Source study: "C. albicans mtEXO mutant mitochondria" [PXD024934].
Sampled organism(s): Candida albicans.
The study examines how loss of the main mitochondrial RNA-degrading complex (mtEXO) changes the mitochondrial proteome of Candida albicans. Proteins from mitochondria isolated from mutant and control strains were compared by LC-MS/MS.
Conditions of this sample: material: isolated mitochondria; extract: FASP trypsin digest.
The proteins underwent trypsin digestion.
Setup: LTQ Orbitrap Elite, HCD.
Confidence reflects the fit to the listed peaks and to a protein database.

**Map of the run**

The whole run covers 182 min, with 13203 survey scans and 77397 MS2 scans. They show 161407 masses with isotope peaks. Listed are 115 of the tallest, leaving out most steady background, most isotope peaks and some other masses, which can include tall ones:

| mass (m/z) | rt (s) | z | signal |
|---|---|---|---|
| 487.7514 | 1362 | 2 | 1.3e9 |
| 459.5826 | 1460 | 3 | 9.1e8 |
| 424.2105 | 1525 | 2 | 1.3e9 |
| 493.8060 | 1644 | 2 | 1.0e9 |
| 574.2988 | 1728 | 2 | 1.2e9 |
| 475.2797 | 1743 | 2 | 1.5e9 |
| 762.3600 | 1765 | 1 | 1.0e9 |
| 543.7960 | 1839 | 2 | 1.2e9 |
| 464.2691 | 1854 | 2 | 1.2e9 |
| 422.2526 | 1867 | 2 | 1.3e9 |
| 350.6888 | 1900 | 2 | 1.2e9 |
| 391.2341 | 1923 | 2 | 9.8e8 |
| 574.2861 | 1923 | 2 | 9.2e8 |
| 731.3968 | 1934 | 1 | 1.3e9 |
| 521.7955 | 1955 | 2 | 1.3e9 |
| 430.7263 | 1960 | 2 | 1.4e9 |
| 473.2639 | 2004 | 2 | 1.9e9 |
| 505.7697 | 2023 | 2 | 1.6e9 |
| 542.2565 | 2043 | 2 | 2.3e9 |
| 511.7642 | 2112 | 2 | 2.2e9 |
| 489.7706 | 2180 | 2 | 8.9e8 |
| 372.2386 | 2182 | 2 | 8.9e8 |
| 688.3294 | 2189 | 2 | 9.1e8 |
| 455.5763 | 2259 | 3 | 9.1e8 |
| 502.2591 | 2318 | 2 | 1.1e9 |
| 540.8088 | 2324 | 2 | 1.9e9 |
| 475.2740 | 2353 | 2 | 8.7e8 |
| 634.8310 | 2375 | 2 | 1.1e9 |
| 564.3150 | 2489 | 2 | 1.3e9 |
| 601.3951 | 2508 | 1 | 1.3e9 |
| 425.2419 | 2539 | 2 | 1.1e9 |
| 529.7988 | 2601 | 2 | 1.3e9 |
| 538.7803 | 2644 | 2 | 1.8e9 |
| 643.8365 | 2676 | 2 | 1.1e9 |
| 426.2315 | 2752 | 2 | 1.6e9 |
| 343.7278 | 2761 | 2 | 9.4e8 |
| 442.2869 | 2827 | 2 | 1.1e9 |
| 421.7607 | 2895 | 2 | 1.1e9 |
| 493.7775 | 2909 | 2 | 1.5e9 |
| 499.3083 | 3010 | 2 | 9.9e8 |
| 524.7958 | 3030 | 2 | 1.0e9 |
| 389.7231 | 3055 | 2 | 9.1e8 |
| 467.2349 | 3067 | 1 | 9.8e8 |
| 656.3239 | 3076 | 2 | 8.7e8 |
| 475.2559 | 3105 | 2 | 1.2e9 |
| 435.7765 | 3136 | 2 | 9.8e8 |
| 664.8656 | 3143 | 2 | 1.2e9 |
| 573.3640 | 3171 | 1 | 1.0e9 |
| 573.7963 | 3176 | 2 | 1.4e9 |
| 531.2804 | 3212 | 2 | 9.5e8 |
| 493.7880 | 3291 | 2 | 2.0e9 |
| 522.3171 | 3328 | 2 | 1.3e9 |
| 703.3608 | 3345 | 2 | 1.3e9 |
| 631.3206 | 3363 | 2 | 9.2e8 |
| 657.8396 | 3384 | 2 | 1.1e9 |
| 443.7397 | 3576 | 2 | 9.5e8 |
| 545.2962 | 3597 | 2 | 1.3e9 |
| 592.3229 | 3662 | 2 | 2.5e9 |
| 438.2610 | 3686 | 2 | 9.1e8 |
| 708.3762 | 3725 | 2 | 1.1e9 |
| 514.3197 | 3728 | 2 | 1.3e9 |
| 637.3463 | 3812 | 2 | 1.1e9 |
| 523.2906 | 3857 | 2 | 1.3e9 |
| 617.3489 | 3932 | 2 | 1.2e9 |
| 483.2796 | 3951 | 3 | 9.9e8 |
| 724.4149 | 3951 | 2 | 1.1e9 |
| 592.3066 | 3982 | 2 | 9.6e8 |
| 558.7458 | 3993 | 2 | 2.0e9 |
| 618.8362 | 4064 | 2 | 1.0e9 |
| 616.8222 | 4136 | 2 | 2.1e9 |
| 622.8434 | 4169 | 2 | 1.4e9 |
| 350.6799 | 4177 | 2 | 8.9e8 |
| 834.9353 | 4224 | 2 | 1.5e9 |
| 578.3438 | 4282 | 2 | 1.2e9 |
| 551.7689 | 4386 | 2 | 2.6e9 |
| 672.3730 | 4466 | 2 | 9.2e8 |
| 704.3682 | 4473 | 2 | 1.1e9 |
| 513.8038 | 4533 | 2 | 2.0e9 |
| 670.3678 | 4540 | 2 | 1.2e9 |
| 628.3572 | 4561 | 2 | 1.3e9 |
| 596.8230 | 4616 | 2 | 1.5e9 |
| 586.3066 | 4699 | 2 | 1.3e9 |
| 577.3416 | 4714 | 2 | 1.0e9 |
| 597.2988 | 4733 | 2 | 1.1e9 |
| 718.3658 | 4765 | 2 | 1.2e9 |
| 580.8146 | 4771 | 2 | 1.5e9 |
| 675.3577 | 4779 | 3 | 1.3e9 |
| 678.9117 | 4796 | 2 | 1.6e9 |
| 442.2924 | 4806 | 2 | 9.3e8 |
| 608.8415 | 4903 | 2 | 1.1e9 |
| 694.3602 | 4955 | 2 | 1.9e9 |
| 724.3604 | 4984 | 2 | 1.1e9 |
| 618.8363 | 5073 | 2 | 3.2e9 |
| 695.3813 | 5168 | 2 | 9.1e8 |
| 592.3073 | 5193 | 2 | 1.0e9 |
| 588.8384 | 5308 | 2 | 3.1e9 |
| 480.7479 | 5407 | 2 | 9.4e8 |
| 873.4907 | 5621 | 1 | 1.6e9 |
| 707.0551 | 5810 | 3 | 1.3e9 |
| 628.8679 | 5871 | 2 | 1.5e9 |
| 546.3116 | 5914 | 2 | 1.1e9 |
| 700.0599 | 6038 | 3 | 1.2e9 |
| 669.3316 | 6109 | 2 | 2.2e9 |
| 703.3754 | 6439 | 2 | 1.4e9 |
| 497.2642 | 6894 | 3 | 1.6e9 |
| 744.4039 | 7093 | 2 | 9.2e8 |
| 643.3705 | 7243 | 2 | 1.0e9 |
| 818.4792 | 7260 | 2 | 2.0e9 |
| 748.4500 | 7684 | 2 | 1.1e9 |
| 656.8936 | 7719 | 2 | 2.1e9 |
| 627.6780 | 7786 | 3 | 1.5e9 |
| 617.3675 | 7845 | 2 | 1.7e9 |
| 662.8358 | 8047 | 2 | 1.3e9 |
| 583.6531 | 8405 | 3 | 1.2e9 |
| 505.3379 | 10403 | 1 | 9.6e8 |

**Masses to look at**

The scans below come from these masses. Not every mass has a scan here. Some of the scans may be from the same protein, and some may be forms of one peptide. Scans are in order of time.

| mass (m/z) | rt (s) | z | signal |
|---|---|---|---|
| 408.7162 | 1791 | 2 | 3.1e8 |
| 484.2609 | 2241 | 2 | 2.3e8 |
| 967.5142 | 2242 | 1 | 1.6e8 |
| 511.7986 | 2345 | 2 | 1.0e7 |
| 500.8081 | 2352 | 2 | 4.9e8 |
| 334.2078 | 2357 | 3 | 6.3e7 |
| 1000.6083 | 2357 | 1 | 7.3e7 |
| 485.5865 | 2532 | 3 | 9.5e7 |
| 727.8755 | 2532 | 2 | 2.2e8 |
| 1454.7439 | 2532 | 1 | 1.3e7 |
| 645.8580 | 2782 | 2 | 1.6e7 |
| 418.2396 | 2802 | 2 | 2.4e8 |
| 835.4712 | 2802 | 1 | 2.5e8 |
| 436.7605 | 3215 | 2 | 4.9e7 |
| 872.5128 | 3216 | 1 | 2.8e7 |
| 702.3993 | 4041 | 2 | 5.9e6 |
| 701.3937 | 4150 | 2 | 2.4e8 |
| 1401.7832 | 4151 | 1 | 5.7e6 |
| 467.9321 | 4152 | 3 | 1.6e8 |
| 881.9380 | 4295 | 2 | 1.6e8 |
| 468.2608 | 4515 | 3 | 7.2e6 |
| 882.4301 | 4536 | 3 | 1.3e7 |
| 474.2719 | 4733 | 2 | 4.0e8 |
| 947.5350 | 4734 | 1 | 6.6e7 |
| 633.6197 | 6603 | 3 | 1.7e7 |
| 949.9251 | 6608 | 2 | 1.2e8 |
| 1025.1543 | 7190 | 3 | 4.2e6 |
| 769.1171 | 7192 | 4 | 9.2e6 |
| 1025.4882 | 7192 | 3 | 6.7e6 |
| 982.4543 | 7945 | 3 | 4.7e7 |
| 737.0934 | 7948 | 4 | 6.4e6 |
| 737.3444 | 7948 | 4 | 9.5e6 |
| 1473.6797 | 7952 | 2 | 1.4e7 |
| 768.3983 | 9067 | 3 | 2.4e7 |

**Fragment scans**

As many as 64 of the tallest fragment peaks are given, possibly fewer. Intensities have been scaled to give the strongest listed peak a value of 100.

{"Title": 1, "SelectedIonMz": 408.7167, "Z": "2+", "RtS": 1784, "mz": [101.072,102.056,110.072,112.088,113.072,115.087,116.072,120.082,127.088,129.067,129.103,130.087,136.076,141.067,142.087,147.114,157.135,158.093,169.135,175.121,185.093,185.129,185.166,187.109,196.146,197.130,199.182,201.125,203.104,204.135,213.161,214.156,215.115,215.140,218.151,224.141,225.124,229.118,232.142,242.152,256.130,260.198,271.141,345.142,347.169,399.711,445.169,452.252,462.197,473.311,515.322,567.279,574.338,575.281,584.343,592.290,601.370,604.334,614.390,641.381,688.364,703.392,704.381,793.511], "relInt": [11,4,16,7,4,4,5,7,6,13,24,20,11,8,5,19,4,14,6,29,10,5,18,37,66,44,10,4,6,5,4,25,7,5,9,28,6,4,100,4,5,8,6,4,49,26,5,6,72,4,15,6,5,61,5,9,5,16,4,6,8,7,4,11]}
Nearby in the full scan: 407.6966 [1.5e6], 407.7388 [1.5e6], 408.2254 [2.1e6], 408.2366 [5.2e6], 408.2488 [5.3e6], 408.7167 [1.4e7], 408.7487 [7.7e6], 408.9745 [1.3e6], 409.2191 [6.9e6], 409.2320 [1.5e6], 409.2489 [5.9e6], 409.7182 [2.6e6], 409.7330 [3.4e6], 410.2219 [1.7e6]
Annotated peaks: y1 (175.12), y2 (232.14), y3 (347.17), y4 (462.20), y5 (575.28), y6 (688.36), b2 (242.15), y1-NH3 (158.09), y2-NH3 (215.12), y4-NH3 (445.17), b2-H2O (224.14), b2-NH3 (225.12), b4-H2O (452.25), b5-H2O (567.28), a1 (101.07), a2 (214.16), p-H2O 2+ (399.71), ID-CO internal (201.13), ID internal (229.12), R-NH3 immonium (112.09)
Sequences that fit:
* QLIDDGR (uncertain)
* QILDDGR (uncertain)
I/L variants: identical fragment masses.
Protein: Aspartate transaminase (AAT1, A0A1D8PHC9)

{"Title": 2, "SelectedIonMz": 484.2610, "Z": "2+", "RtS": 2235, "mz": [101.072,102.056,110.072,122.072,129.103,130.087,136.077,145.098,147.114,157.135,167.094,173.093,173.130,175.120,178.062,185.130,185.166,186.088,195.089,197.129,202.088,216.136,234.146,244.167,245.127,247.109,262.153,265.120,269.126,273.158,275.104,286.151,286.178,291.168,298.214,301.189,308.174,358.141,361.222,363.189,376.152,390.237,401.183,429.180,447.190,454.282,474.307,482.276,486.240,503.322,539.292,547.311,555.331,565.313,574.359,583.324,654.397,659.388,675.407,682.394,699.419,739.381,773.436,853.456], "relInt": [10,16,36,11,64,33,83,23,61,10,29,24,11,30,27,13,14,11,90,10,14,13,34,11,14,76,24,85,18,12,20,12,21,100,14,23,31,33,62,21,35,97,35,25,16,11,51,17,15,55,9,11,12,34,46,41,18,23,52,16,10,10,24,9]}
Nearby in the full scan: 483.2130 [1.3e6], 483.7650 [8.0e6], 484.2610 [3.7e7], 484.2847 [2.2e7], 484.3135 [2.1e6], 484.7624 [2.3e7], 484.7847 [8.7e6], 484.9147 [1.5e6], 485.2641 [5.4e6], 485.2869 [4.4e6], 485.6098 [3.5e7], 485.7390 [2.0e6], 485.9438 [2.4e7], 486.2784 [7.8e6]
Annotated peaks: y1 (147.11), y2 (234.15), y3 (291.17), y4 (390.24), y5 (503.32), y6 (574.36), y7 (675.41), y1-H2O (129.10), y1-NH3 (130.09), y2-H2O (216.14), y3-H2O (273.16), b2-H2O (275.10), b3-H2O (376.15), b4-H2O (447.19), a1 (102.06), a2 (265.12), TAI internal (286.18), Y immonium (136.08)
Sequences that fit:
* EYTAIVGSK (secure)
Protein: Aspartate transaminase (AAT1, A0A1D8PHC9)

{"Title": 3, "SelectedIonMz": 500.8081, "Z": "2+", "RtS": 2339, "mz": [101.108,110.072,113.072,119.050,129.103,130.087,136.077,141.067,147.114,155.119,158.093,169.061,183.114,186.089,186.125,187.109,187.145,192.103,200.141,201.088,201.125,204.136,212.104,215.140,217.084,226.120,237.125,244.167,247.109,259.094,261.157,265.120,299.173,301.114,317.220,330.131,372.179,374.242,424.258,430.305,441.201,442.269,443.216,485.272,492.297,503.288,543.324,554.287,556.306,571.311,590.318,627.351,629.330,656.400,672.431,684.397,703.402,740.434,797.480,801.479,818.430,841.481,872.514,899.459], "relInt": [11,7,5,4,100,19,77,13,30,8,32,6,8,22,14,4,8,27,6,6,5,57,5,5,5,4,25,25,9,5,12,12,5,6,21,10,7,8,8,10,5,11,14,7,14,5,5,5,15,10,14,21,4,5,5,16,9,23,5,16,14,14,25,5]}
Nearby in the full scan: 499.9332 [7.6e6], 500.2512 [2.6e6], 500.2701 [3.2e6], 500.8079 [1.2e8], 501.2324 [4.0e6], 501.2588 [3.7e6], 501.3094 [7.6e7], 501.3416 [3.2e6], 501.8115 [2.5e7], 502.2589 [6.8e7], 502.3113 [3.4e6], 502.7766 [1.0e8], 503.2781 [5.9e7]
Annotated peaks: y1 (147.11), y2 (204.14), y3 (317.22), y4 (430.31), y6 (672.43), y7 (801.48), y8 (872.51), b2 (200.14), b5 (571.31), b6 (684.40), b7 (797.48), y1-H2O (129.10), y1-NH3 (130.09), y2-H2O (186.13), y2-NH3 (187.11), b2-NH3 (183.11), b4-NH3 (441.20), b5-NH3 (554.29), a1 (101.11), a6 (656.40), p-NH3 2+ (492.30), AEE internal (330.13), EEI internal (372.18), AEEI internal (443.22)
Sequences that fit:
* KAEEILLGK (secure)
Protein: Aspartate transaminase (AAT1, A0A1D8PHC9)

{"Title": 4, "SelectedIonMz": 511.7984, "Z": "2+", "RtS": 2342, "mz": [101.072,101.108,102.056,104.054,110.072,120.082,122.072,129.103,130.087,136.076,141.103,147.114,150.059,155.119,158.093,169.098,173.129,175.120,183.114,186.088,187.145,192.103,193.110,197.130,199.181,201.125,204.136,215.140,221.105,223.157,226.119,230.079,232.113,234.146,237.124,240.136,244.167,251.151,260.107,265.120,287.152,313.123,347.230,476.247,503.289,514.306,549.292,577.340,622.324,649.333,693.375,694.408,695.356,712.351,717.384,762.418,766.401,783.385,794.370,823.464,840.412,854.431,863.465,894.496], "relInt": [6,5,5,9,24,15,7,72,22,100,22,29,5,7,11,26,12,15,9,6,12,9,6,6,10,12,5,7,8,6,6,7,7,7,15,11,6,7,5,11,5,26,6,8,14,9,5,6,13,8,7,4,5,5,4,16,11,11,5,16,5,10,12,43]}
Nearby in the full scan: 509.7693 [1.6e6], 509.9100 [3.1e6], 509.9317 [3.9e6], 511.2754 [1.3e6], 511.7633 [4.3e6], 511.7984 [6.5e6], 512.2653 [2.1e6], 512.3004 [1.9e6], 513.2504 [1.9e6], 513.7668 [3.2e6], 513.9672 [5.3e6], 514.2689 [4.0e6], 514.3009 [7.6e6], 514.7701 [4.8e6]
Relative to scan 3, this peptide measures about 21.98 Da heavier. Recurring here: that scan's y1 and y2. Moved by the same mass: that scan's y7 to 823.46, y8 to 894.50.
Annotated peaks: y1 (147.11), y2 (204.14), y7 (823.46), y8 (894.50), y1-H2O (129.10), y1-NH3 (130.09), b2-NH3 (183.11), a1 (101.11), p-NH3 2+ (503.29), E immonium (102.06)
Sequences that fit:
* KAEEILLGK plus a sodium ion in place of a proton (+21.982 Da), site not determined (probable)
Protein: Aspartate transaminase (AAT1, A0A1D8PHC9)

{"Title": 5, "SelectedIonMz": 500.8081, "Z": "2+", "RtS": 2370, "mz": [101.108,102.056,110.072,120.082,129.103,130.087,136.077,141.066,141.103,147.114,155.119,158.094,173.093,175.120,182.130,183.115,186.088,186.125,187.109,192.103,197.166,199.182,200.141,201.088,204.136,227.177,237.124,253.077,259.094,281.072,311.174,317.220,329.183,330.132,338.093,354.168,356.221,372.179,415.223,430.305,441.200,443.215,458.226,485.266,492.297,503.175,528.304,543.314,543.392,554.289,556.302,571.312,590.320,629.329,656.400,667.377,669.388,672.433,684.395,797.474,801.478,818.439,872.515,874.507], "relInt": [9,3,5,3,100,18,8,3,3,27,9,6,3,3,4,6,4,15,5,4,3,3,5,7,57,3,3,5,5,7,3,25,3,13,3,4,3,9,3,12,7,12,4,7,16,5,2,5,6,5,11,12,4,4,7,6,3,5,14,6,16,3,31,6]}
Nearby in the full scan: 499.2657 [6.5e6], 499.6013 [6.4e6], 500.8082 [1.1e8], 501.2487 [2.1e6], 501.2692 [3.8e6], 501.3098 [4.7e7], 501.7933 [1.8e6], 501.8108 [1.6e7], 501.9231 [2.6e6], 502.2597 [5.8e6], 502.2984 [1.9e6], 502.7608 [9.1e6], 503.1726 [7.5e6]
The same precursor as scan 3. Recurring here: that scan's b7, y1, y2, y3, y4, y6, y7 and y8.
Annotated peaks: y1 (147.11), y2 (204.14), y3 (317.22), y4 (430.31), y5 (543.39), y6 (672.43), y7 (801.48), y8 (872.52), b2 (200.14), b3 (329.18), b4 (458.23), b5 (571.31), b6 (684.40), b7 (797.47), y1-H2O (129.10), y1-NH3 (130.09), y2-H2O (186.13), y2-NH3 (187.11), b2-H2O (182.13), b2-NH3 (183.12), b3-H2O (311.17), b4-NH3 (441.20), b5-NH3 (554.29), b6-NH3 (667.38), a1 (101.11), a5 (543.31), a6 (656.40), p-NH3 2+ (492.30), AE-CO internal (173.09), IL-CO internal (199.18), AE internal (201.09), IL internal (227.18), EE internal (259.09), AEE internal (330.13), EEI-H2O internal (354.17), EIL internal (356.22), EEI internal (372.18), AEEI internal (443.22), EEIL internal (485.27), E immonium (102.06)
Sequences that fit:
* KAEEILLGK (secure)
Protein: Aspartate transaminase (AAT1, A0A1D8PHC9)

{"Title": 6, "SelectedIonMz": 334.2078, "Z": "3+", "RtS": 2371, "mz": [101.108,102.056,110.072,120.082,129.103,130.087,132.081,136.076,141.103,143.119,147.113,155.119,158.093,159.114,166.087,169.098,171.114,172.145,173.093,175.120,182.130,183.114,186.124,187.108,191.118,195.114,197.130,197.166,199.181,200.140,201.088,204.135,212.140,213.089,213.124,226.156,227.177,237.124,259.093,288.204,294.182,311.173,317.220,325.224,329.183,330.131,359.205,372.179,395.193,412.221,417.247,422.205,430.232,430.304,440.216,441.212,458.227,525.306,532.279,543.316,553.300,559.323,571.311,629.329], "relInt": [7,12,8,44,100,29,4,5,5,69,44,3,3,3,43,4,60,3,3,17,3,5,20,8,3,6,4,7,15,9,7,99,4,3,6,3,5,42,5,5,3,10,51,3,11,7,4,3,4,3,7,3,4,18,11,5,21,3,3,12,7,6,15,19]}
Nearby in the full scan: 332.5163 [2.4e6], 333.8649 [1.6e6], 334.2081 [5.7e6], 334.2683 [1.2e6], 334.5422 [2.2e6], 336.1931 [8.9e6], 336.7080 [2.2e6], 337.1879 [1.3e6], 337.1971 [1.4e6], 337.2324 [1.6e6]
Same neutral mass as scan 3, in a different charge state. Recurring here: scan 3's b2, b5, y1, y2, y3 and y4.
Annotated peaks: y1 (147.11), y2 (204.14), y3 (317.22), y3 2+ (159.11), y4 (430.30), b2 (200.14), b3 (329.18), b4 (458.23), b5 (571.31), y1-H2O (129.10), y1-NH3 (130.09), y2-H2O (186.12), y2-NH3 (187.11), b2-H2O (182.13), b2-NH3 (183.11), b3-H2O (311.17), b4-H2O (440.22), b5-H2O (553.30), a1 (101.11), a2 (172.15), a4 (430.23), a5 (543.32), AEE internal (330.13), EEI internal (372.18), E immonium (102.06)
Sequences that fit:
* KAEEILLGK (secure)
Protein: Aspartate transaminase (AAT1, A0A1D8PHC9)

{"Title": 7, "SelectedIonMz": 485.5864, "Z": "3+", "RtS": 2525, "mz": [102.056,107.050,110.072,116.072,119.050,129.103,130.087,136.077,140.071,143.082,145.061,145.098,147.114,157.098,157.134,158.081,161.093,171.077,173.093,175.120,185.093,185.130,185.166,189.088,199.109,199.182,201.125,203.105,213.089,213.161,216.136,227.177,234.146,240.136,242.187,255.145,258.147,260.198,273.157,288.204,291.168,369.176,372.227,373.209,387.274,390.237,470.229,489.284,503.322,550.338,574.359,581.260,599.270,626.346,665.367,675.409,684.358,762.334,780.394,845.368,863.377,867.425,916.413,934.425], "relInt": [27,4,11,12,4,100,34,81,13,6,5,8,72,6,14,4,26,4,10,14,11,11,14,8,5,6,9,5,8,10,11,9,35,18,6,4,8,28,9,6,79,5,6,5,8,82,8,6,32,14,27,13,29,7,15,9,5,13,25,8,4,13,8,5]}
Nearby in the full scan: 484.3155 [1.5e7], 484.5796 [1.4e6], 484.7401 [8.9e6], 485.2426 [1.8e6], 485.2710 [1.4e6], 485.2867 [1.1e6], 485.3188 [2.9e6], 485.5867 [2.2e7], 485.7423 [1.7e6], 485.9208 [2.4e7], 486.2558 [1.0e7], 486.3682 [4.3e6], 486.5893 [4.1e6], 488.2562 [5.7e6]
Compared with scan 2, the neutral mass is about 487.23 Da heavier. The peaks in common include scan 2's y1, y2, y3, y4, y5, y6 and y7.
Annotated peaks: y1 (147.11), y2 (234.15), y3 (291.17), y4 (390.24), y5 (503.32), y6 (574.36), y7 (675.41), y1-H2O (129.10), y1-NH3 (130.09), y2-H2O (216.14), y3-H2O (273.16), y4-H2O (372.23), y4-NH3 (373.21), b2-H2O (213.09), b4-H2O (470.23), b5-H2O (599.27), b6-H2O (762.33), b7-H2O (863.38), b8-H2O (934.43), a1 (102.06), a2 (203.11), GS internal (145.06), TA-CO internal (145.10), VG internal (157.10), AI-CO internal (157.13), TA internal (173.09), AI internal (185.13), IV-CO internal (185.17), IV internal (213.16), EK-H2O internal (240.14), EK internal (258.15), Y immonium (136.08)
Sequences that fit:
* ETEKEYTAIVGSK (secure)
Protein: Aspartate transaminase (AAT1, A0A1D8PHC9)

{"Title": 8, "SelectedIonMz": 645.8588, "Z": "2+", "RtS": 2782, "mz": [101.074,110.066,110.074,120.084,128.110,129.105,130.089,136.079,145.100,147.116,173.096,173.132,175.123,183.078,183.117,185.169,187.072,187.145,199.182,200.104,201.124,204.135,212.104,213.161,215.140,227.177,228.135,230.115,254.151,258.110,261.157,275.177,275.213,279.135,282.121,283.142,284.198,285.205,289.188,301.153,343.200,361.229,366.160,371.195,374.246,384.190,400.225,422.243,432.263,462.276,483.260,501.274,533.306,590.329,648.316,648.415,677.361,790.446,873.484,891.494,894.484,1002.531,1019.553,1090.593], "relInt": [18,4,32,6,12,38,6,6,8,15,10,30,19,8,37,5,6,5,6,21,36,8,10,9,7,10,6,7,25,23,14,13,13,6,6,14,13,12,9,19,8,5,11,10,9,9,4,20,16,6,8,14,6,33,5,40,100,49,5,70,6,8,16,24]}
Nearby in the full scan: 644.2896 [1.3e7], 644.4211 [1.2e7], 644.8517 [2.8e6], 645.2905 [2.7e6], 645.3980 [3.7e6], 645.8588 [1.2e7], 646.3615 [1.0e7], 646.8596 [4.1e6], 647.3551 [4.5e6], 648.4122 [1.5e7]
Annotated peaks: y1 (175.12), y4 (432.26), y5 (533.31), y6 (590.33), y7 (677.36), y8 (790.45), y9 (891.49), y10 (1019.55), y11 (1090.59), b2 (201.12), b4 (400.23), b5 (501.27), y9-H2O (873.48), y10-NH3 (1002.53), b2-H2O (183.12), b3-H2O (254.15), b5-H2O (483.26), a2 (173.13), TI-CO internal (187.15), AQ internal (200.10), QT-H2O internal (212.10), TI internal (215.14), QT internal (230.12), TAQ-H2O internal (283.14), TAQ internal (301.15), QTI internal (343.20)
Sequences that fit:
* VTAQTISGTGSLR (secure)
Protein: Aspartate transaminase (AAT1, A0A1D8PHC9)

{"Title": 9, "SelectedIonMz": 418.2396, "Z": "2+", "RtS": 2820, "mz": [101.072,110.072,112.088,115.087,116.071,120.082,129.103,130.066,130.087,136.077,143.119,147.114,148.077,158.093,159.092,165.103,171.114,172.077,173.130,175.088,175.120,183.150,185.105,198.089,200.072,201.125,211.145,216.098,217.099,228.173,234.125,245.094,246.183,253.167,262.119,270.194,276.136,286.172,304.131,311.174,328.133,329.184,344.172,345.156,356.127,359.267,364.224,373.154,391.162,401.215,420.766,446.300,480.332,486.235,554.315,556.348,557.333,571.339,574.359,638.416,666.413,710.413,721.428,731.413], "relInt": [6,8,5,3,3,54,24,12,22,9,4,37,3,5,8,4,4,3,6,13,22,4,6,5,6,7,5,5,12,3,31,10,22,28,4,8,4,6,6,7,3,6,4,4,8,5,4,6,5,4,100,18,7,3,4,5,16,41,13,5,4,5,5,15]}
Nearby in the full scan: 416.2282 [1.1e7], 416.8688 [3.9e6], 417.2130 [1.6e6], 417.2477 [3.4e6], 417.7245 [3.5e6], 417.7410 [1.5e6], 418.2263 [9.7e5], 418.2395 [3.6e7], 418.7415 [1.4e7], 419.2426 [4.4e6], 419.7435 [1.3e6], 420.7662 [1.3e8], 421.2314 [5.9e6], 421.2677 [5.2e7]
Annotated peaks: y1 (147.11), y2 (246.18), y3 (359.27), y4 (446.30), y5 (574.36), y6 (721.43), b2 (262.12), y1-H2O (129.10), y1-NH3 (130.09), y2-H2O (228.17), y5-H2O (556.35), y5-NH3 (557.33), b2-NH3 (245.09), b3-NH3 (373.15), a2 (234.13), QSI-H2O internal (311.17), QSI internal (329.18), Q immonium (101.07), F immonium (120.08)
Sequences that fit:
* NFQSIVK (secure)
Protein: Aspartate transaminase (AAT1, A0A1D8PHC9)

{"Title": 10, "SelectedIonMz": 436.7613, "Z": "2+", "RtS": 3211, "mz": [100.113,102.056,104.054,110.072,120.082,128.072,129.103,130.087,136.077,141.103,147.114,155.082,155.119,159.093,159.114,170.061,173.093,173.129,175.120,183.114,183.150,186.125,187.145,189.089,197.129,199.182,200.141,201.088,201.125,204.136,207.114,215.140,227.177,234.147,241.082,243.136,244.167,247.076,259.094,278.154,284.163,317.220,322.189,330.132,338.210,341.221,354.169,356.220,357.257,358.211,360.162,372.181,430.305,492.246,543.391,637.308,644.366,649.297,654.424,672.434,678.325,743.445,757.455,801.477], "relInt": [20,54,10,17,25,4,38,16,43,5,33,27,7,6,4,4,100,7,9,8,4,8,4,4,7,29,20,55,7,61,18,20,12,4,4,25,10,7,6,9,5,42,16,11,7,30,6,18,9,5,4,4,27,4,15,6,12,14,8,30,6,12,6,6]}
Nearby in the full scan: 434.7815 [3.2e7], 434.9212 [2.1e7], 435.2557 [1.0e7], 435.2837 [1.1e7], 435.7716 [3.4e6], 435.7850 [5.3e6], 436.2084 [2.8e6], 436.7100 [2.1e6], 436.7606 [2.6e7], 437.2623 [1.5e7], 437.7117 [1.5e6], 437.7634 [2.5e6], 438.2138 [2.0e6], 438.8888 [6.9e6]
Relative to scan 6, the neutral mass is about 128.09 Da lighter. Recurring here: that scan's y1, y2, y3 and y4. Moved by the same mass: scan 6's b3 to 201.09 (b2 here), b4 to 330.13 (b3 here).
Annotated peaks: y1 (147.11), y2 (204.14), y3 (317.22), y4 (430.31), y5 (543.39), y6 (672.43), y7 (801.48), b2 (201.09), b3 (330.13), y1-H2O (129.10), y1-NH3 (130.09), y2-H2O (186.13), y6-H2O (654.42), a2 (173.09), EIL-H2O internal (338.21), EEI-H2O internal (354.17), EIL internal (356.22), EEI internal (372.18), E immonium (102.06)
Sequences that fit:
* AEEILLGK (secure)
Protein: Aspartate transaminase (AAT1, A0A1D8PHC9)

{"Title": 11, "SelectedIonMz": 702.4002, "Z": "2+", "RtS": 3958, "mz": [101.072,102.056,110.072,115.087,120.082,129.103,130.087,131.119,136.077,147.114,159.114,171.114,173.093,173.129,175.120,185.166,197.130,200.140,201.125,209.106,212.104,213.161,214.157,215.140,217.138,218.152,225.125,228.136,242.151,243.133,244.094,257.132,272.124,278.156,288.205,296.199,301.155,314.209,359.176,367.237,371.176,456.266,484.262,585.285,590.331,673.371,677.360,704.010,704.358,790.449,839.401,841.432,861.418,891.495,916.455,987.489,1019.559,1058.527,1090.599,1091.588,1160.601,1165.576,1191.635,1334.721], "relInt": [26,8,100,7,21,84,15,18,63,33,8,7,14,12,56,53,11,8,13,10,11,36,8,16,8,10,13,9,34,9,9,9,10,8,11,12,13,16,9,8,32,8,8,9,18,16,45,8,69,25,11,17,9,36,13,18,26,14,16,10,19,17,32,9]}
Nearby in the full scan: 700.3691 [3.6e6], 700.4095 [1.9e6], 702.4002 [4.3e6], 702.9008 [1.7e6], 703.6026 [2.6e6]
Relative to scan 8, this peptide measures about 113.08 Da heavier. Recurring here: that scan's y1, y6, y7, y8, y9, y10 and y11. Moved by the same mass: that scan's b2 to 314.21 (b3 here).
Annotated peaks: y1 (175.12), y2 (288.21), y6 (590.33), y7 (677.36), y8 (790.45), y9 (891.50), y10 (1019.56), y11 (1090.60), y12 (1191.64), b2 (213.16), b3 (314.21), b3-H2O (296.20), b4-H2O (367.24), a2 (185.17), TAQ internal (301.16), Q immonium (101.07)
Sequences that fit:
* IVTAQTISGTGSLR (secure)
Protein: Aspartate transaminase (AAT1, A0A1D8PHC9)

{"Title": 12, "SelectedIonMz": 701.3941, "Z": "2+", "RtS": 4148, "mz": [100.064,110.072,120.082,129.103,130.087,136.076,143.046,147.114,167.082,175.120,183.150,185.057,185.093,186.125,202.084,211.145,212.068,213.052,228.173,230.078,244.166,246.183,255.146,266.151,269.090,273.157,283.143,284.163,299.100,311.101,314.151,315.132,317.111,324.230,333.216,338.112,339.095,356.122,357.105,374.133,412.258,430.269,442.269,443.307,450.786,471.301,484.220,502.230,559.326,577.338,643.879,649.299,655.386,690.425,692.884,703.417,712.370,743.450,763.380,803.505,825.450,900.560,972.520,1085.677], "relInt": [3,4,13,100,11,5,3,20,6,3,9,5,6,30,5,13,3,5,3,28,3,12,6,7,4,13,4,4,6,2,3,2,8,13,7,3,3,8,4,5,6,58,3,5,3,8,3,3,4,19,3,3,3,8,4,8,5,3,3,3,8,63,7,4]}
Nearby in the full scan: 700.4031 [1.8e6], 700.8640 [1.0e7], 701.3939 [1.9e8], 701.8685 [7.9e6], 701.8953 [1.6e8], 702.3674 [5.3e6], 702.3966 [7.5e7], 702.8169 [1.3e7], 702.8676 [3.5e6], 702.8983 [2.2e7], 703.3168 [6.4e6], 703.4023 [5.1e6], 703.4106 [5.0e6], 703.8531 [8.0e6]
Annotated peaks: y1 (147.11), y2 (246.18), y3 (333.22), y4 (430.27), y5 (577.34), y6 (690.43), y7 (803.51), y8 (900.56), y8 2+ (450.79), y10 (1085.68), y12 2+ (643.88), b2 (230.08), b3 (317.11), b4 (374.13), b5 (502.23), b7 (712.37), b8 (825.45), b9 (972.52), y1-H2O (129.10), y1-NH3 (130.09), y2-H2O (228.17), y4-H2O (412.26), y5-H2O (559.33), y8-NH3 2+ (442.27), b2-H2O (212.07), b2-NH3 (213.05), b3-H2O (299.10), b4-H2O (356.12), b4-NH3 (357.11), b5-H2O (484.22), a2 (202.08), p-NH3 2+ (692.88), PS-H2O internal (167.08), PI-CO internal (183.15), PS internal (185.09), GK internal (186.13), PI internal (211.15), SGK-H2O internal (255.15), PSV-H2O internal (266.15), SGK internal (273.16), PSV internal (284.16), PII internal (324.23), PIIF internal (471.30), PIIFPS internal (655.39), F immonium (120.08)
Sequences that fit:
* DNSGKPIIFPSVK (secure)
Protein: Aspartate transaminase (AAT1, A0A1D8PHC9)

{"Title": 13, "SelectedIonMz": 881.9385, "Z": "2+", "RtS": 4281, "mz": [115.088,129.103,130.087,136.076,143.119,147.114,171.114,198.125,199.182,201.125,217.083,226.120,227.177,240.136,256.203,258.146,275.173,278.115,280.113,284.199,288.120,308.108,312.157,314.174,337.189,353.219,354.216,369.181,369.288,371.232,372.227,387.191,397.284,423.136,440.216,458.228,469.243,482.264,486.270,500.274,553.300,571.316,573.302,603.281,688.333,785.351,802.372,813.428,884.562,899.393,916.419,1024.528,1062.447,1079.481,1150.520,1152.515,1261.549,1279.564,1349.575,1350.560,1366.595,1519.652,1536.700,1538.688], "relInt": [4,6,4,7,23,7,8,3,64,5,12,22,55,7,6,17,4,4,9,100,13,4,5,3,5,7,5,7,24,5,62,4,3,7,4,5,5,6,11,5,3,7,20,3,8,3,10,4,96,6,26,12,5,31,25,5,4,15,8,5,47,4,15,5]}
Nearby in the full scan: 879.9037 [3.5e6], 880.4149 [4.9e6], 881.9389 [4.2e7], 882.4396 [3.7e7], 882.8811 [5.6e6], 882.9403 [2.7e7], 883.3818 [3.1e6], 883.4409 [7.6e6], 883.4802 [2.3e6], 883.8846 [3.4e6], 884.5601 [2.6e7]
Annotated peaks: y1 (147.11), y2 (275.17), y3 (372.23), y4 (486.27), y5 (573.30), y6 (688.33), y7 (802.37), y8 (916.42), y9 (1079.48), y10 (1150.52), y11 (1279.56), y12 (1366.60), y14 (1536.70), b2 (227.18), b3 (284.20), b4 (397.28), y1-H2O (129.10), y1-NH3 (130.09), y2-NH3 (258.15), y3-H2O (354.22), y4-NH3 (469.24), y7-NH3 (785.35), y8-NH3 (899.39), y9-NH3 (1062.45), y11-H2O (1261.55), y12-NH3 (1349.58), a2 (199.18), a3 (256.20), a4 (369.29), LG-CO internal (143.12), LG internal (171.11), PQ-CO internal (198.13), IS internal (201.13), SE internal (217.08), PQ internal (226.12), YN internal (278.12), SEA internal (288.12), LGIS internal (371.23), GISE internal (387.19), Y immonium (136.08)
Sequences that fit:
* ILGISEAYNNDSNPQK (secure)
Protein: Aspartate transaminase (AAT1, A0A1D8PHC9)

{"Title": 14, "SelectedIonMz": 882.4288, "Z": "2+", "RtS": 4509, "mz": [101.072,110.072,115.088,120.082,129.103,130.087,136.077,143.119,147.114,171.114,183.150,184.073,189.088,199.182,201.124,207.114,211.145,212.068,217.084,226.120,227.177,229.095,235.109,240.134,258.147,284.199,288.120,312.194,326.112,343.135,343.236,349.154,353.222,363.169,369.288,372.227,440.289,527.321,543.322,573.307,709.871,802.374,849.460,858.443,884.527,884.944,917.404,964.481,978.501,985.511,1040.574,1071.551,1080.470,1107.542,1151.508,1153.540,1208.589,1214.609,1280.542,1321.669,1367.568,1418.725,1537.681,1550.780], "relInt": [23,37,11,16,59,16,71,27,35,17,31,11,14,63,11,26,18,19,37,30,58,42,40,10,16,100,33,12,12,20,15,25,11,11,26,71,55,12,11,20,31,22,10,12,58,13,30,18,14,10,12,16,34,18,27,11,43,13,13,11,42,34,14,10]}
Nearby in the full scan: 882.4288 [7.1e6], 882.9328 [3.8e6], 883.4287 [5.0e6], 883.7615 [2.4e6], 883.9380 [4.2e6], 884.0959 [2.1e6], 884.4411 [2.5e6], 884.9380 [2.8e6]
Compared with scan 13, the neutral mass is about 0.98 Da heavier. The peaks in common include that scan's b2, b3, y1, y3, y5 and y7. Moved by the same mass: scan 13's y8 to 917.40, y9 to 1080.47, y10 to 1151.51, y11 to 1280.54, y12 to 1367.57.
Annotated peaks: y1 (147.11), y3 (372.23), y5 (573.31), y7 (802.37), y8 (917.40), y9 (1080.47), y10 (1151.51), y11 (1280.54), y12 (1367.57), y14 (1537.68), b2 (227.18), b3 (284.20), y1-H2O (129.10), y1-NH3 (130.09), y2-NH3 (258.15), a2 (199.18), SEA internal (288.12), Q immonium (101.07), Y immonium (136.08)
Sequences that fit:
* ILGISEAYN[Deamidated]NDSNPQK (probable)
Protein: Aspartate transaminase (AAT1, A0A1D8PHC9)

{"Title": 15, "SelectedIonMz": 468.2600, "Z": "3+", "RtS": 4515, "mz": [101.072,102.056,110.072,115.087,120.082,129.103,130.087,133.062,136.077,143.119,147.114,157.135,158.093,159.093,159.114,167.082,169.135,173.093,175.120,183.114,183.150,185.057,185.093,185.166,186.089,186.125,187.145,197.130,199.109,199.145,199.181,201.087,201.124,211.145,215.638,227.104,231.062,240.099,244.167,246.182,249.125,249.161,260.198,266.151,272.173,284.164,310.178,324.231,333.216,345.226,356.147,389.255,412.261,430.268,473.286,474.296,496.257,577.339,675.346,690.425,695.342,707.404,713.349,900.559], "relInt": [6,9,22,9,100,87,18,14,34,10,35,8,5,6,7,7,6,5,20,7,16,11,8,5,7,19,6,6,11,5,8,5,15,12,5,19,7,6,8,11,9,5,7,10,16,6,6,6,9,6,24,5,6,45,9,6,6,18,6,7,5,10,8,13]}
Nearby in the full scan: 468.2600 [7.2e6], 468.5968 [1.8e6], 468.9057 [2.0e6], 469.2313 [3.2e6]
Relative to scan 12, this peptide measures about 0.98 Da heavier. Recurring here: that scan's y1, y2, y3, y4, y5, y6 and y8. Moved by the same mass: that scan's b2 to 231.06, b7 to 713.35.
Annotated peaks: y1 (147.11), y2 (246.18), y3 (333.22), y4 (430.27), y4 2+ (215.64), y5 (577.34), y6 (690.43), y8 (900.56), b2 (231.06), b7 (713.35), y1-H2O (129.10), y1-NH3 (130.09), y4-H2O (412.26), b7-H2O (695.34), PSV-H2O internal (266.15), PSV internal (284.16), PII internal (324.23), F immonium (120.08)
Sequences that fit:
* DN[Deamidated]SGKPIIFPSVK (secure)
Protein: Aspartate transaminase (AAT1, A0A1D8PHC9)

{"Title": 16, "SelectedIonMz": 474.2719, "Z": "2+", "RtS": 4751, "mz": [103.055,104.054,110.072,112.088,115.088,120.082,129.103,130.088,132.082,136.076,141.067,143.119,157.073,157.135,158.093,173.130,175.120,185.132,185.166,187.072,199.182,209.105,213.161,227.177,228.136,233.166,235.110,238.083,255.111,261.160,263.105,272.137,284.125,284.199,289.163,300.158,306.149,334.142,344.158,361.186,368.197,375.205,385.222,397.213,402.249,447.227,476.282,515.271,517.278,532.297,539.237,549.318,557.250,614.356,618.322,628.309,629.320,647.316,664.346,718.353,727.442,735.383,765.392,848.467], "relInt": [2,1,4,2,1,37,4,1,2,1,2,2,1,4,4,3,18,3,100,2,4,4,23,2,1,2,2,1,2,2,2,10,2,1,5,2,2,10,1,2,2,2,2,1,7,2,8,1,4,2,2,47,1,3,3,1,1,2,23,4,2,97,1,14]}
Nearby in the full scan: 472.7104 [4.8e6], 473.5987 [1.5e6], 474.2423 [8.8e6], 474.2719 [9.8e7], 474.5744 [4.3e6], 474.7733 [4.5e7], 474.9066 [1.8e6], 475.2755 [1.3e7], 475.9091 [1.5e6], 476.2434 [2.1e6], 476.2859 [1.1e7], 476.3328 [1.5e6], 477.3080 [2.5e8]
Annotated peaks: y1 (175.12), y2 (289.16), y3 (402.25), y4 (549.32), y5 (664.35), y6 (735.38), y6 2+ (368.20), y7 (848.47), b2 (213.16), b3 (284.20), y1-NH3 (158.09), y2-NH3 (272.14), y3-NH3 (385.22), y4-NH3 (532.30), y5-NH3 (647.32), y6-NH3 (718.35), a2 (185.17), AD internal (187.07), LN internal (228.14), FL-CO internal (233.17), DF-CO internal (235.11), FL internal (261.16), DF internal (263.11), IAD internal (300.16), ADF internal (334.14), FLN internal (375.21), IADF internal (447.23), R-NH3 immonium (112.09), F immonium (120.08)
Sequences that fit:
* VIADFLNR (secure)
Protein: Aspartate transaminase (AAT1, A0A1D8PHC9)

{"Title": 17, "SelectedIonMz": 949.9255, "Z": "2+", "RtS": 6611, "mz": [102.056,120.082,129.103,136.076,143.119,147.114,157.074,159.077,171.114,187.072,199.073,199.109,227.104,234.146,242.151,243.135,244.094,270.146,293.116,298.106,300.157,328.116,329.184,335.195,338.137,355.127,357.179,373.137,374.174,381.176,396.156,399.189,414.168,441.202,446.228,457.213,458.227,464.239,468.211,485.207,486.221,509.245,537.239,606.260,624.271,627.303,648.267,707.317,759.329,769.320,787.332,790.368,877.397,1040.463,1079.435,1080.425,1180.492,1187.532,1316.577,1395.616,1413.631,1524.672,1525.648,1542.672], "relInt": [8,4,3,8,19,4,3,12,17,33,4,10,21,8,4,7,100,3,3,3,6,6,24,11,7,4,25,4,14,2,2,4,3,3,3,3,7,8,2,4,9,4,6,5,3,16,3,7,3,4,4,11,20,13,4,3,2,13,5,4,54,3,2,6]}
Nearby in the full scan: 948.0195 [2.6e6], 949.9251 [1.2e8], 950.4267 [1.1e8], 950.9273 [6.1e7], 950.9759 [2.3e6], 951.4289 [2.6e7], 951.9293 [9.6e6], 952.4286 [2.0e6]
Annotated peaks: y1 (147.11), y2 (234.15), y3 (335.20), y4 (464.24), y5 (627.30), y6 (790.37), y7 (877.40), y8 (1040.46), y9 (1187.53), y10 (1316.58), y11 (1413.63), y11 2+ (707.32), y12 (1542.67), b2 (187.07), b3 (244.09), b4 (357.18), b5 (486.22), y1-H2O (129.10), y4-H2O (446.23), y11-H2O (1395.62), y12-H2O (1524.67), y12-NH3 (1525.65), b5-H2O (468.21), a2 (159.08), a4 (329.18), a5 (458.23), GL-CO internal (143.12), GL internal (171.11), EP-CO internal (199.11), EP internal (227.10), AGL internal (242.15), LE internal (243.14), YE internal (293.12), GLE internal (300.16), PEF internal (374.17), YSY-H2O internal (396.16), YSY internal (414.17), PEFY internal (537.24), PEFYS internal (624.27), PEFYSY internal (787.33), E immonium (102.06), F immonium (120.08), Y immonium (136.08)
Sequences that fit:
* DAGLEPEFYSYYETSK (secure)
Protein: Aspartate transaminase (AAT1, A0A1D8PHC9)

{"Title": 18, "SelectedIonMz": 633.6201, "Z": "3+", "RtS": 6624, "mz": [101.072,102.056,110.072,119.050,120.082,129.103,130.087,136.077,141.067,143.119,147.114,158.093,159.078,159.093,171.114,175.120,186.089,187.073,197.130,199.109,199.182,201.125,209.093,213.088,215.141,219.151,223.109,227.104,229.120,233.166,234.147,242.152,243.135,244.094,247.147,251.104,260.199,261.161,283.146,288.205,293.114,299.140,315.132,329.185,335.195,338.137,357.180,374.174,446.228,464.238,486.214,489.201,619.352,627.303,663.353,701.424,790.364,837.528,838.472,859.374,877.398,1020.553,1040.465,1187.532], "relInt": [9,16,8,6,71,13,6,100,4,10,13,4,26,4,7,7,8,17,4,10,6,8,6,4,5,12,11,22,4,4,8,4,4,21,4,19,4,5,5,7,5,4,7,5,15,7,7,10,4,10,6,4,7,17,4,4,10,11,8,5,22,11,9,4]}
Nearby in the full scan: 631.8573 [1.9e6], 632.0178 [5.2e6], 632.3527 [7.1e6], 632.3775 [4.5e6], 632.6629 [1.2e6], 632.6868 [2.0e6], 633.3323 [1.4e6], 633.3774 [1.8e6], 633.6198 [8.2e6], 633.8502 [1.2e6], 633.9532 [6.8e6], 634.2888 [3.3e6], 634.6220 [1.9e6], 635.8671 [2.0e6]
Same neutral mass as scan 17, at another charge and at about the same time. The peaks in common include that scan's y2, y3, y4, y5, y6, y7, y8 and y9.
Annotated peaks: y1 (147.11), y2 (234.15), y3 (335.20), y4 (464.24), y5 (627.30), y6 (790.36), y7 (877.40), y8 (1040.47), y9 (1187.53), b2 (187.07), b3 (244.09), b4 (357.18), y1-H2O (129.10), y1-NH3 (130.09), y4-H2O (446.23), a2 (159.08), a4 (329.19), GL-CO internal (143.12), GL internal (171.11), EP-CO internal (199.11), EP-H2O internal (209.09), LE-CO internal (215.14), YS-CO internal (223.11), EP internal (227.10), AGL internal (242.15), LE internal (243.14), YS internal (251.10), YE internal (293.11), PEF internal (374.17), E immonium (102.06), F immonium (120.08), Y immonium (136.08)
Sequences that fit:
* DAGLEPEFYSYYETSK (secure)
Protein: Aspartate transaminase (AAT1, A0A1D8PHC9)

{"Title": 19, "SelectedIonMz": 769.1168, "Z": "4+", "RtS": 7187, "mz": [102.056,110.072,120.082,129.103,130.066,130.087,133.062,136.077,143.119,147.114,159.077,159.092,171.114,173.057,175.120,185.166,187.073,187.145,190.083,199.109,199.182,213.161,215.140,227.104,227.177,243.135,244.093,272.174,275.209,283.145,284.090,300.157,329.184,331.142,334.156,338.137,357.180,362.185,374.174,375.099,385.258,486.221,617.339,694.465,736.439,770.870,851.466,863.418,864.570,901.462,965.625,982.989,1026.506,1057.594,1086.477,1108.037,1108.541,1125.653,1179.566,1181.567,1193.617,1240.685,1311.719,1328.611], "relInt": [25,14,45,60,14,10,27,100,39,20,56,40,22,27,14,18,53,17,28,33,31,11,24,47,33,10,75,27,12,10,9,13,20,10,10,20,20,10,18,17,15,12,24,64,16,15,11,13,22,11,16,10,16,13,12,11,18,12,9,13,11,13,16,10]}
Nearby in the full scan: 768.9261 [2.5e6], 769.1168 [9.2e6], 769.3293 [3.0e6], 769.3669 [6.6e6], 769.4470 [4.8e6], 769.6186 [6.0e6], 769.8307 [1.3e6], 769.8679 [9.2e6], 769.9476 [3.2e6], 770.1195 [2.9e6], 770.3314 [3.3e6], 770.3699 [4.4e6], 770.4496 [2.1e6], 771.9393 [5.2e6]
Against scan 18, this peptide measures about 1174.60 Da heavier. The peaks in common include that scan's b2, b3, b4 and y1.
Annotated peaks: y1 (147.11), y2 (275.21), y6 (736.44), y7 (851.47), y10 (1193.62), y15 2+ (901.46), y16 2+ (982.99), y17 2+ (1026.51), y18 2+ (1108.04), y19 2+ (1181.57), y21 3+ (863.42), b2 (187.07), b3 (244.09), b4 (357.18), b5 (486.22), y1-H2O (129.10), y1-NH3 (130.09), a2 (159.08), a4 (329.18), GLE internal (300.16), PEF internal (374.17), E immonium (102.06), F immonium (120.08), Y immonium (136.08), y18 2+ iso1 (1108.54)
Sequences that fit:
* DAGLEPEFYSYYETSKNDLDYANLKK (secure)
Protein: Aspartate transaminase (AAT1, A0A1D8PHC9)

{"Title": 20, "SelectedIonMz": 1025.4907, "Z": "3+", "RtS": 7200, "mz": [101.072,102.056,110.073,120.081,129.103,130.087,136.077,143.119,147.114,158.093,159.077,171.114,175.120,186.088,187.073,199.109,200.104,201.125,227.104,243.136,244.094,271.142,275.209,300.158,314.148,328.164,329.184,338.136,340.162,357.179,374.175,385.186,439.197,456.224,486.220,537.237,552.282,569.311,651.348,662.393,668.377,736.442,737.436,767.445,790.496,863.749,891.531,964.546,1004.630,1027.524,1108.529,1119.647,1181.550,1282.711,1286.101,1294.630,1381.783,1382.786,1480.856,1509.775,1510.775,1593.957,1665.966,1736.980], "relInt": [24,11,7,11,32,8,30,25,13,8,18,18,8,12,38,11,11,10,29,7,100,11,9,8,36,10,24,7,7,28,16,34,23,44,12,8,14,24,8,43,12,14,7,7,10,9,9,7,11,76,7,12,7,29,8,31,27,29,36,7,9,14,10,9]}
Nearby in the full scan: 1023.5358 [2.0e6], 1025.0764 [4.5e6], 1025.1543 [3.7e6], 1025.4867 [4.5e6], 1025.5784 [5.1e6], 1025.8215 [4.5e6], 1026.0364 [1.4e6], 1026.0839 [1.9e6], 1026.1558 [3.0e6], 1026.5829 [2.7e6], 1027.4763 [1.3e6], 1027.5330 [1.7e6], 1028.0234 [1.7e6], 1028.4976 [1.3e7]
Annotated peaks: y1 (147.11), y2 (275.21), y6 (736.44), y8 (964.55), y21 2+ (1294.63), b2 (187.07), b3 (244.09), b4 (357.18), b5 (486.22), y1-H2O (129.10), y1-NH3 (130.09), y21-NH3 2+ (1286.10), a2 (159.08), a4 (329.18), GLE internal (300.16), PEF internal (374.18), PEFY internal (537.24), E immonium (102.06), F immonium (120.08), Y immonium (136.08)
Sequences that fit:
* DAGLEPEFYSYYETSKNDLDYANLKK with an M+1 precursor (favoured)
* DAGLEPEFYSYYETSKN[Deamidated]DLDYANLKK (outside chance)
The 1 Da shift has two readings: isotope or deamidation.
Protein: Aspartate transaminase (AAT1, A0A1D8PHC9)

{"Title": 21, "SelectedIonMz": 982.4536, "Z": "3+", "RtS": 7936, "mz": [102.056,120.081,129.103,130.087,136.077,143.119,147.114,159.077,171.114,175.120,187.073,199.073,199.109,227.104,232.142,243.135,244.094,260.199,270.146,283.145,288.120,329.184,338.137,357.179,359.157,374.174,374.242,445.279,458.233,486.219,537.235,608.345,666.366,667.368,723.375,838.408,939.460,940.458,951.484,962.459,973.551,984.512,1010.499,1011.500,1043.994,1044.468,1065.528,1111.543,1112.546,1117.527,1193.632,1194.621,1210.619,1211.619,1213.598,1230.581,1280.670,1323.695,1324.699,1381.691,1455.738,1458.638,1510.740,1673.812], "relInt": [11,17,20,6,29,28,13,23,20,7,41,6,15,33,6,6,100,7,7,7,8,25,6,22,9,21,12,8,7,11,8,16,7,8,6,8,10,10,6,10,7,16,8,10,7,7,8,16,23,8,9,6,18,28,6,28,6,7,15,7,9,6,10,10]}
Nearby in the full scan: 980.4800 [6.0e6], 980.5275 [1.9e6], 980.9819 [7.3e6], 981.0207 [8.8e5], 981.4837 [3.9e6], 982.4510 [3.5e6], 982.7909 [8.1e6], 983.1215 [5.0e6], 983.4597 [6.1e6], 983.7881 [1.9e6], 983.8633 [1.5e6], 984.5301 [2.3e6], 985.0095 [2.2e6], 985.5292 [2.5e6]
Compared with scan 19, the neutral mass is about 128.10 Da lighter. Recurring here: that scan's b2, b3, b4, b5 and y1. Moved by the same mass, divided by the ion's charge: scan 19's y6 to 608.35 (y5 here), y7 to 723.38 (y6 here), y10 to 1065.53 (y9 here), y17 2+ to 962.46 (y16 2+ here), y18 2+ to 1043.99 (y17 2+ here).
Annotated peaks: y1 (147.11), y2 (260.20), y3 (374.24), y4 (445.28), y5 (608.35), y6 (723.38), y8 (951.48), y9 (1065.53), y10 (1193.63), y13 (1510.74), y14 (1673.81), y16 2+ (962.46), y17 2+ (1043.99), y18 2+ (1117.53), y20 2+ (1230.58), b2 (187.07), b3 (244.09), b4 (357.18), b5 (486.22), y1-H2O (129.10), y1-NH3 (130.09), a2 (159.08), a4 (329.18), GL-CO internal (143.12), GL internal (171.11), EP-CO internal (199.11), EP internal (227.10), LE internal (243.14), PEF internal (374.17), PEFY internal (537.24), E immonium (102.06), F immonium (120.08), Y immonium (136.08)
Sequences that fit:
* DAGLEPEFYSYYETSKNDLDYANLK (secure)
Protein: Aspartate transaminase (AAT1, A0A1D8PHC9)

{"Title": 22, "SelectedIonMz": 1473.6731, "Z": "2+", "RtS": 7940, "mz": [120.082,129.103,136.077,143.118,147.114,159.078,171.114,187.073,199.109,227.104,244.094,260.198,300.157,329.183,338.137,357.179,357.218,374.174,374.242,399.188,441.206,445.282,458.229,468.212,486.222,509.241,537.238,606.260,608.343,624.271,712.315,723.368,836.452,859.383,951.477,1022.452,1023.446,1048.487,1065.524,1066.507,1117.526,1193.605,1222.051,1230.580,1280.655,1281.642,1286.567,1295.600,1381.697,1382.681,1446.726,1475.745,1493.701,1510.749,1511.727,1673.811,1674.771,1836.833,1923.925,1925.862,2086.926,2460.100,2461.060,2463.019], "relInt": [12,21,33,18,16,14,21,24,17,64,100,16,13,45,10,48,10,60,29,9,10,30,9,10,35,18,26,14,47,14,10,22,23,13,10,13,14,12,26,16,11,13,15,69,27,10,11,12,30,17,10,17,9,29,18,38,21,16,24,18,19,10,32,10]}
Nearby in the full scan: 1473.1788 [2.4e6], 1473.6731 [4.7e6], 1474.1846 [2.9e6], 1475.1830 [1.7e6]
Annotated peaks: y1 (147.11), y2 (260.20), y3 (374.24), y4 (445.28), y5 (608.34), y6 (723.37), y7 (836.45), y8 (951.48), y9 (1065.52), y10 (1193.61), y11 (1280.66), y12 (1381.70), y13 (1510.75), y14 (1673.81), y16 (1923.93), y18 2+ (1117.53), y20 (2460.10), y20 2+ (1230.58), b2 (187.07), b3 (244.09), b4 (357.18), b5 (486.22), b7 (712.32), b8 (859.38), b9 (1022.45), b22 2+ (1286.57), y1-H2O (129.10), y3-NH3 (357.22), y9-NH3 (1048.49), y13-NH3 (1493.70), y20-NH3 2+ (1222.05), b5-H2O (468.21), a2 (159.08), a4 (329.18), a5 (458.23), GL-CO internal (143.12), GL internal (171.11), EP-CO internal (199.11), EP internal (227.10), GLE internal (300.16), PEF internal (374.17), PEFY internal (537.24), PEFYS internal (624.27), F immonium (120.08), Y immonium (136.08)
Sequences that fit:
* DAGLEPEFYSYYETSKNDLDYANLK with an M+1 precursor (secure)
Protein: Aspartate transaminase (AAT1, A0A1D8PHC9)

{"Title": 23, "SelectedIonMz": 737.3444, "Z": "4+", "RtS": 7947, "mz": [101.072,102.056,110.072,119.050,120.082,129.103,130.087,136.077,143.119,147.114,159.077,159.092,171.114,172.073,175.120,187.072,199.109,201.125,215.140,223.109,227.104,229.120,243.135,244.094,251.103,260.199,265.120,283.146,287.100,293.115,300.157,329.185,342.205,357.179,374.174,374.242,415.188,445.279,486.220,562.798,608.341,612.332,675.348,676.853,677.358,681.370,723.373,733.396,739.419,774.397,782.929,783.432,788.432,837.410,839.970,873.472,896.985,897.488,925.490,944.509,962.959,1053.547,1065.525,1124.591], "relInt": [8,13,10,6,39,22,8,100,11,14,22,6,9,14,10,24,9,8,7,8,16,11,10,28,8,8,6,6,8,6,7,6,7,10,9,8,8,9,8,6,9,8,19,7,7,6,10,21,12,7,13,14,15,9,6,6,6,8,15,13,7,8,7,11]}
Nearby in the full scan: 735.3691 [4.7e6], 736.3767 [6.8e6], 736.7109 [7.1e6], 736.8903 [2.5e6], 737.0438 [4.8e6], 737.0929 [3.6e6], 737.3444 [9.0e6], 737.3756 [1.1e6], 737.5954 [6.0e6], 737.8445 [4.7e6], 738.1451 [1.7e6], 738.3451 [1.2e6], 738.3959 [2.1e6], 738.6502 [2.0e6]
Annotated peaks: y1 (147.11), y2 (260.20), y3 (374.24), y4 (445.28), y5 (608.34), y6 (723.37), y9 (1065.53), y14 2+ (837.41), b2 (187.07), b3 (244.09), b4 (357.18), b5 (486.22), y1-H2O (129.10), y1-NH3 (130.09), a2 (159.08), a4 (329.19), GL-CO internal (143.12), GL internal (171.11), EP-CO internal (199.11), DL-CO internal (201.13), LE-CO internal (215.14), YS-CO internal (223.11), EP internal (227.10), DL internal (229.12), LE internal (243.14), YS internal (251.10), YE-CO internal (265.12), YE internal (293.12), GLE internal (300.16), PEF internal (374.17), E immonium (102.06), F immonium (120.08), Y immonium (136.08)
Sequences that fit:
* DAGLEPEFYSYYETSKNDLDYANLK with an M+1 precursor (secure)
Protein: Aspartate transaminase (AAT1, A0A1D8PHC9)

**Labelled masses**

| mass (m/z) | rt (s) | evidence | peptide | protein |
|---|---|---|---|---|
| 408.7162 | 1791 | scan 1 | QLIDDGR (I or L uncertain) | AAT1 |
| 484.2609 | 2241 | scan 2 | EYTAIVGSK | AAT1 |
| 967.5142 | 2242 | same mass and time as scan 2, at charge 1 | EYTAIVGSK | AAT1 |
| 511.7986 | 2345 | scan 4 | KAEEILLGK with a sodium ion in place of a proton (+21.982 Da); the site is not settled | AAT1 |
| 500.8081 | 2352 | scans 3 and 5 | KAEEILLGK | AAT1 |
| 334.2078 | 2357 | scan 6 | KAEEILLGK | AAT1 |
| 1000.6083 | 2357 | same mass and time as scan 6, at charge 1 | KAEEILLGK | AAT1 |
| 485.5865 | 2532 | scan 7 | ETEKEYTAIVGSK | AAT1 |
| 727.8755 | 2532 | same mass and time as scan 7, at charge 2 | ETEKEYTAIVGSK | AAT1 |
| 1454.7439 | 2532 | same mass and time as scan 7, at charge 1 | ETEKEYTAIVGSK | AAT1 |
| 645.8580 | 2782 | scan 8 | VTAQTISGTGSLR | AAT1 |
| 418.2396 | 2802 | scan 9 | NFQSIVK | AAT1 |
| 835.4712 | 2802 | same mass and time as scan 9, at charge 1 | NFQSIVK | AAT1 |
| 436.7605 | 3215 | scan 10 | AEEILLGK | AAT1 |
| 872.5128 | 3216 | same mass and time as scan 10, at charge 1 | AEEILLGK | AAT1 |
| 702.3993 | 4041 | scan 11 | IVTAQTISGTGSLR | AAT1 |
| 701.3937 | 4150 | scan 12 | DNSGKPIIFPSVK | AAT1 |
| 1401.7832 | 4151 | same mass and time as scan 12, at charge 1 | DNSGKPIIFPSVK | AAT1 |
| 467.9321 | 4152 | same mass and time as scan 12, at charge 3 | DNSGKPIIFPSVK | AAT1 |
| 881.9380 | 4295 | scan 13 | ILGISEAYNNDSNPQK | AAT1 |
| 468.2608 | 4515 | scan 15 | DN[Deamidated]SGKPIIFPSVK | AAT1 |
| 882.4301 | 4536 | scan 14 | ILGISEAYN[Deamidated]NDSNPQK | AAT1 |
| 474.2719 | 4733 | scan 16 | VIADFLNR | AAT1 |
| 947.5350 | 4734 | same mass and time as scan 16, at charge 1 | VIADFLNR | AAT1 |
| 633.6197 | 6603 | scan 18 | DAGLEPEFYSYYETSK | AAT1 |
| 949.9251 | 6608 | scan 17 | DAGLEPEFYSYYETSK | AAT1 |
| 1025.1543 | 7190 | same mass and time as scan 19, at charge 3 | DAGLEPEFYSYYETSKNDLDYANLKK | AAT1 |
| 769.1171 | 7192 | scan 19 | DAGLEPEFYSYYETSKNDLDYANLKK | AAT1 |
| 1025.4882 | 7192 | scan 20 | DAGLEPEFYSYYETSKNDLDYANLKK with an M+1 precursor (uncertain) | AAT1 |
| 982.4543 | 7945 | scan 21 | DAGLEPEFYSYYETSKNDLDYANLK | AAT1 |
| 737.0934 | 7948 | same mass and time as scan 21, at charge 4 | DAGLEPEFYSYYETSKNDLDYANLK | AAT1 |
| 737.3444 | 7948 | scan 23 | DAGLEPEFYSYYETSKNDLDYANLK with an M+1 precursor | AAT1 |
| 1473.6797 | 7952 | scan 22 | DAGLEPEFYSYYETSKNDLDYANLK with an M+1 precursor | AAT1 |
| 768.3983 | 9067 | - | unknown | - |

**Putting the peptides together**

- Scans 1, 2, 3, 4, 5, 6, 7, 8, 9, 10, 11, 12, 13, 14, 15, 16, 17, 18, 19, 20, 21, 22 and 23: 14 peptides of Aspartate transaminase (AAT1, A0A1D8PHC9). These scans cover residues 41-56, 66-107, 122-150 and 173-198 of its 437 residues.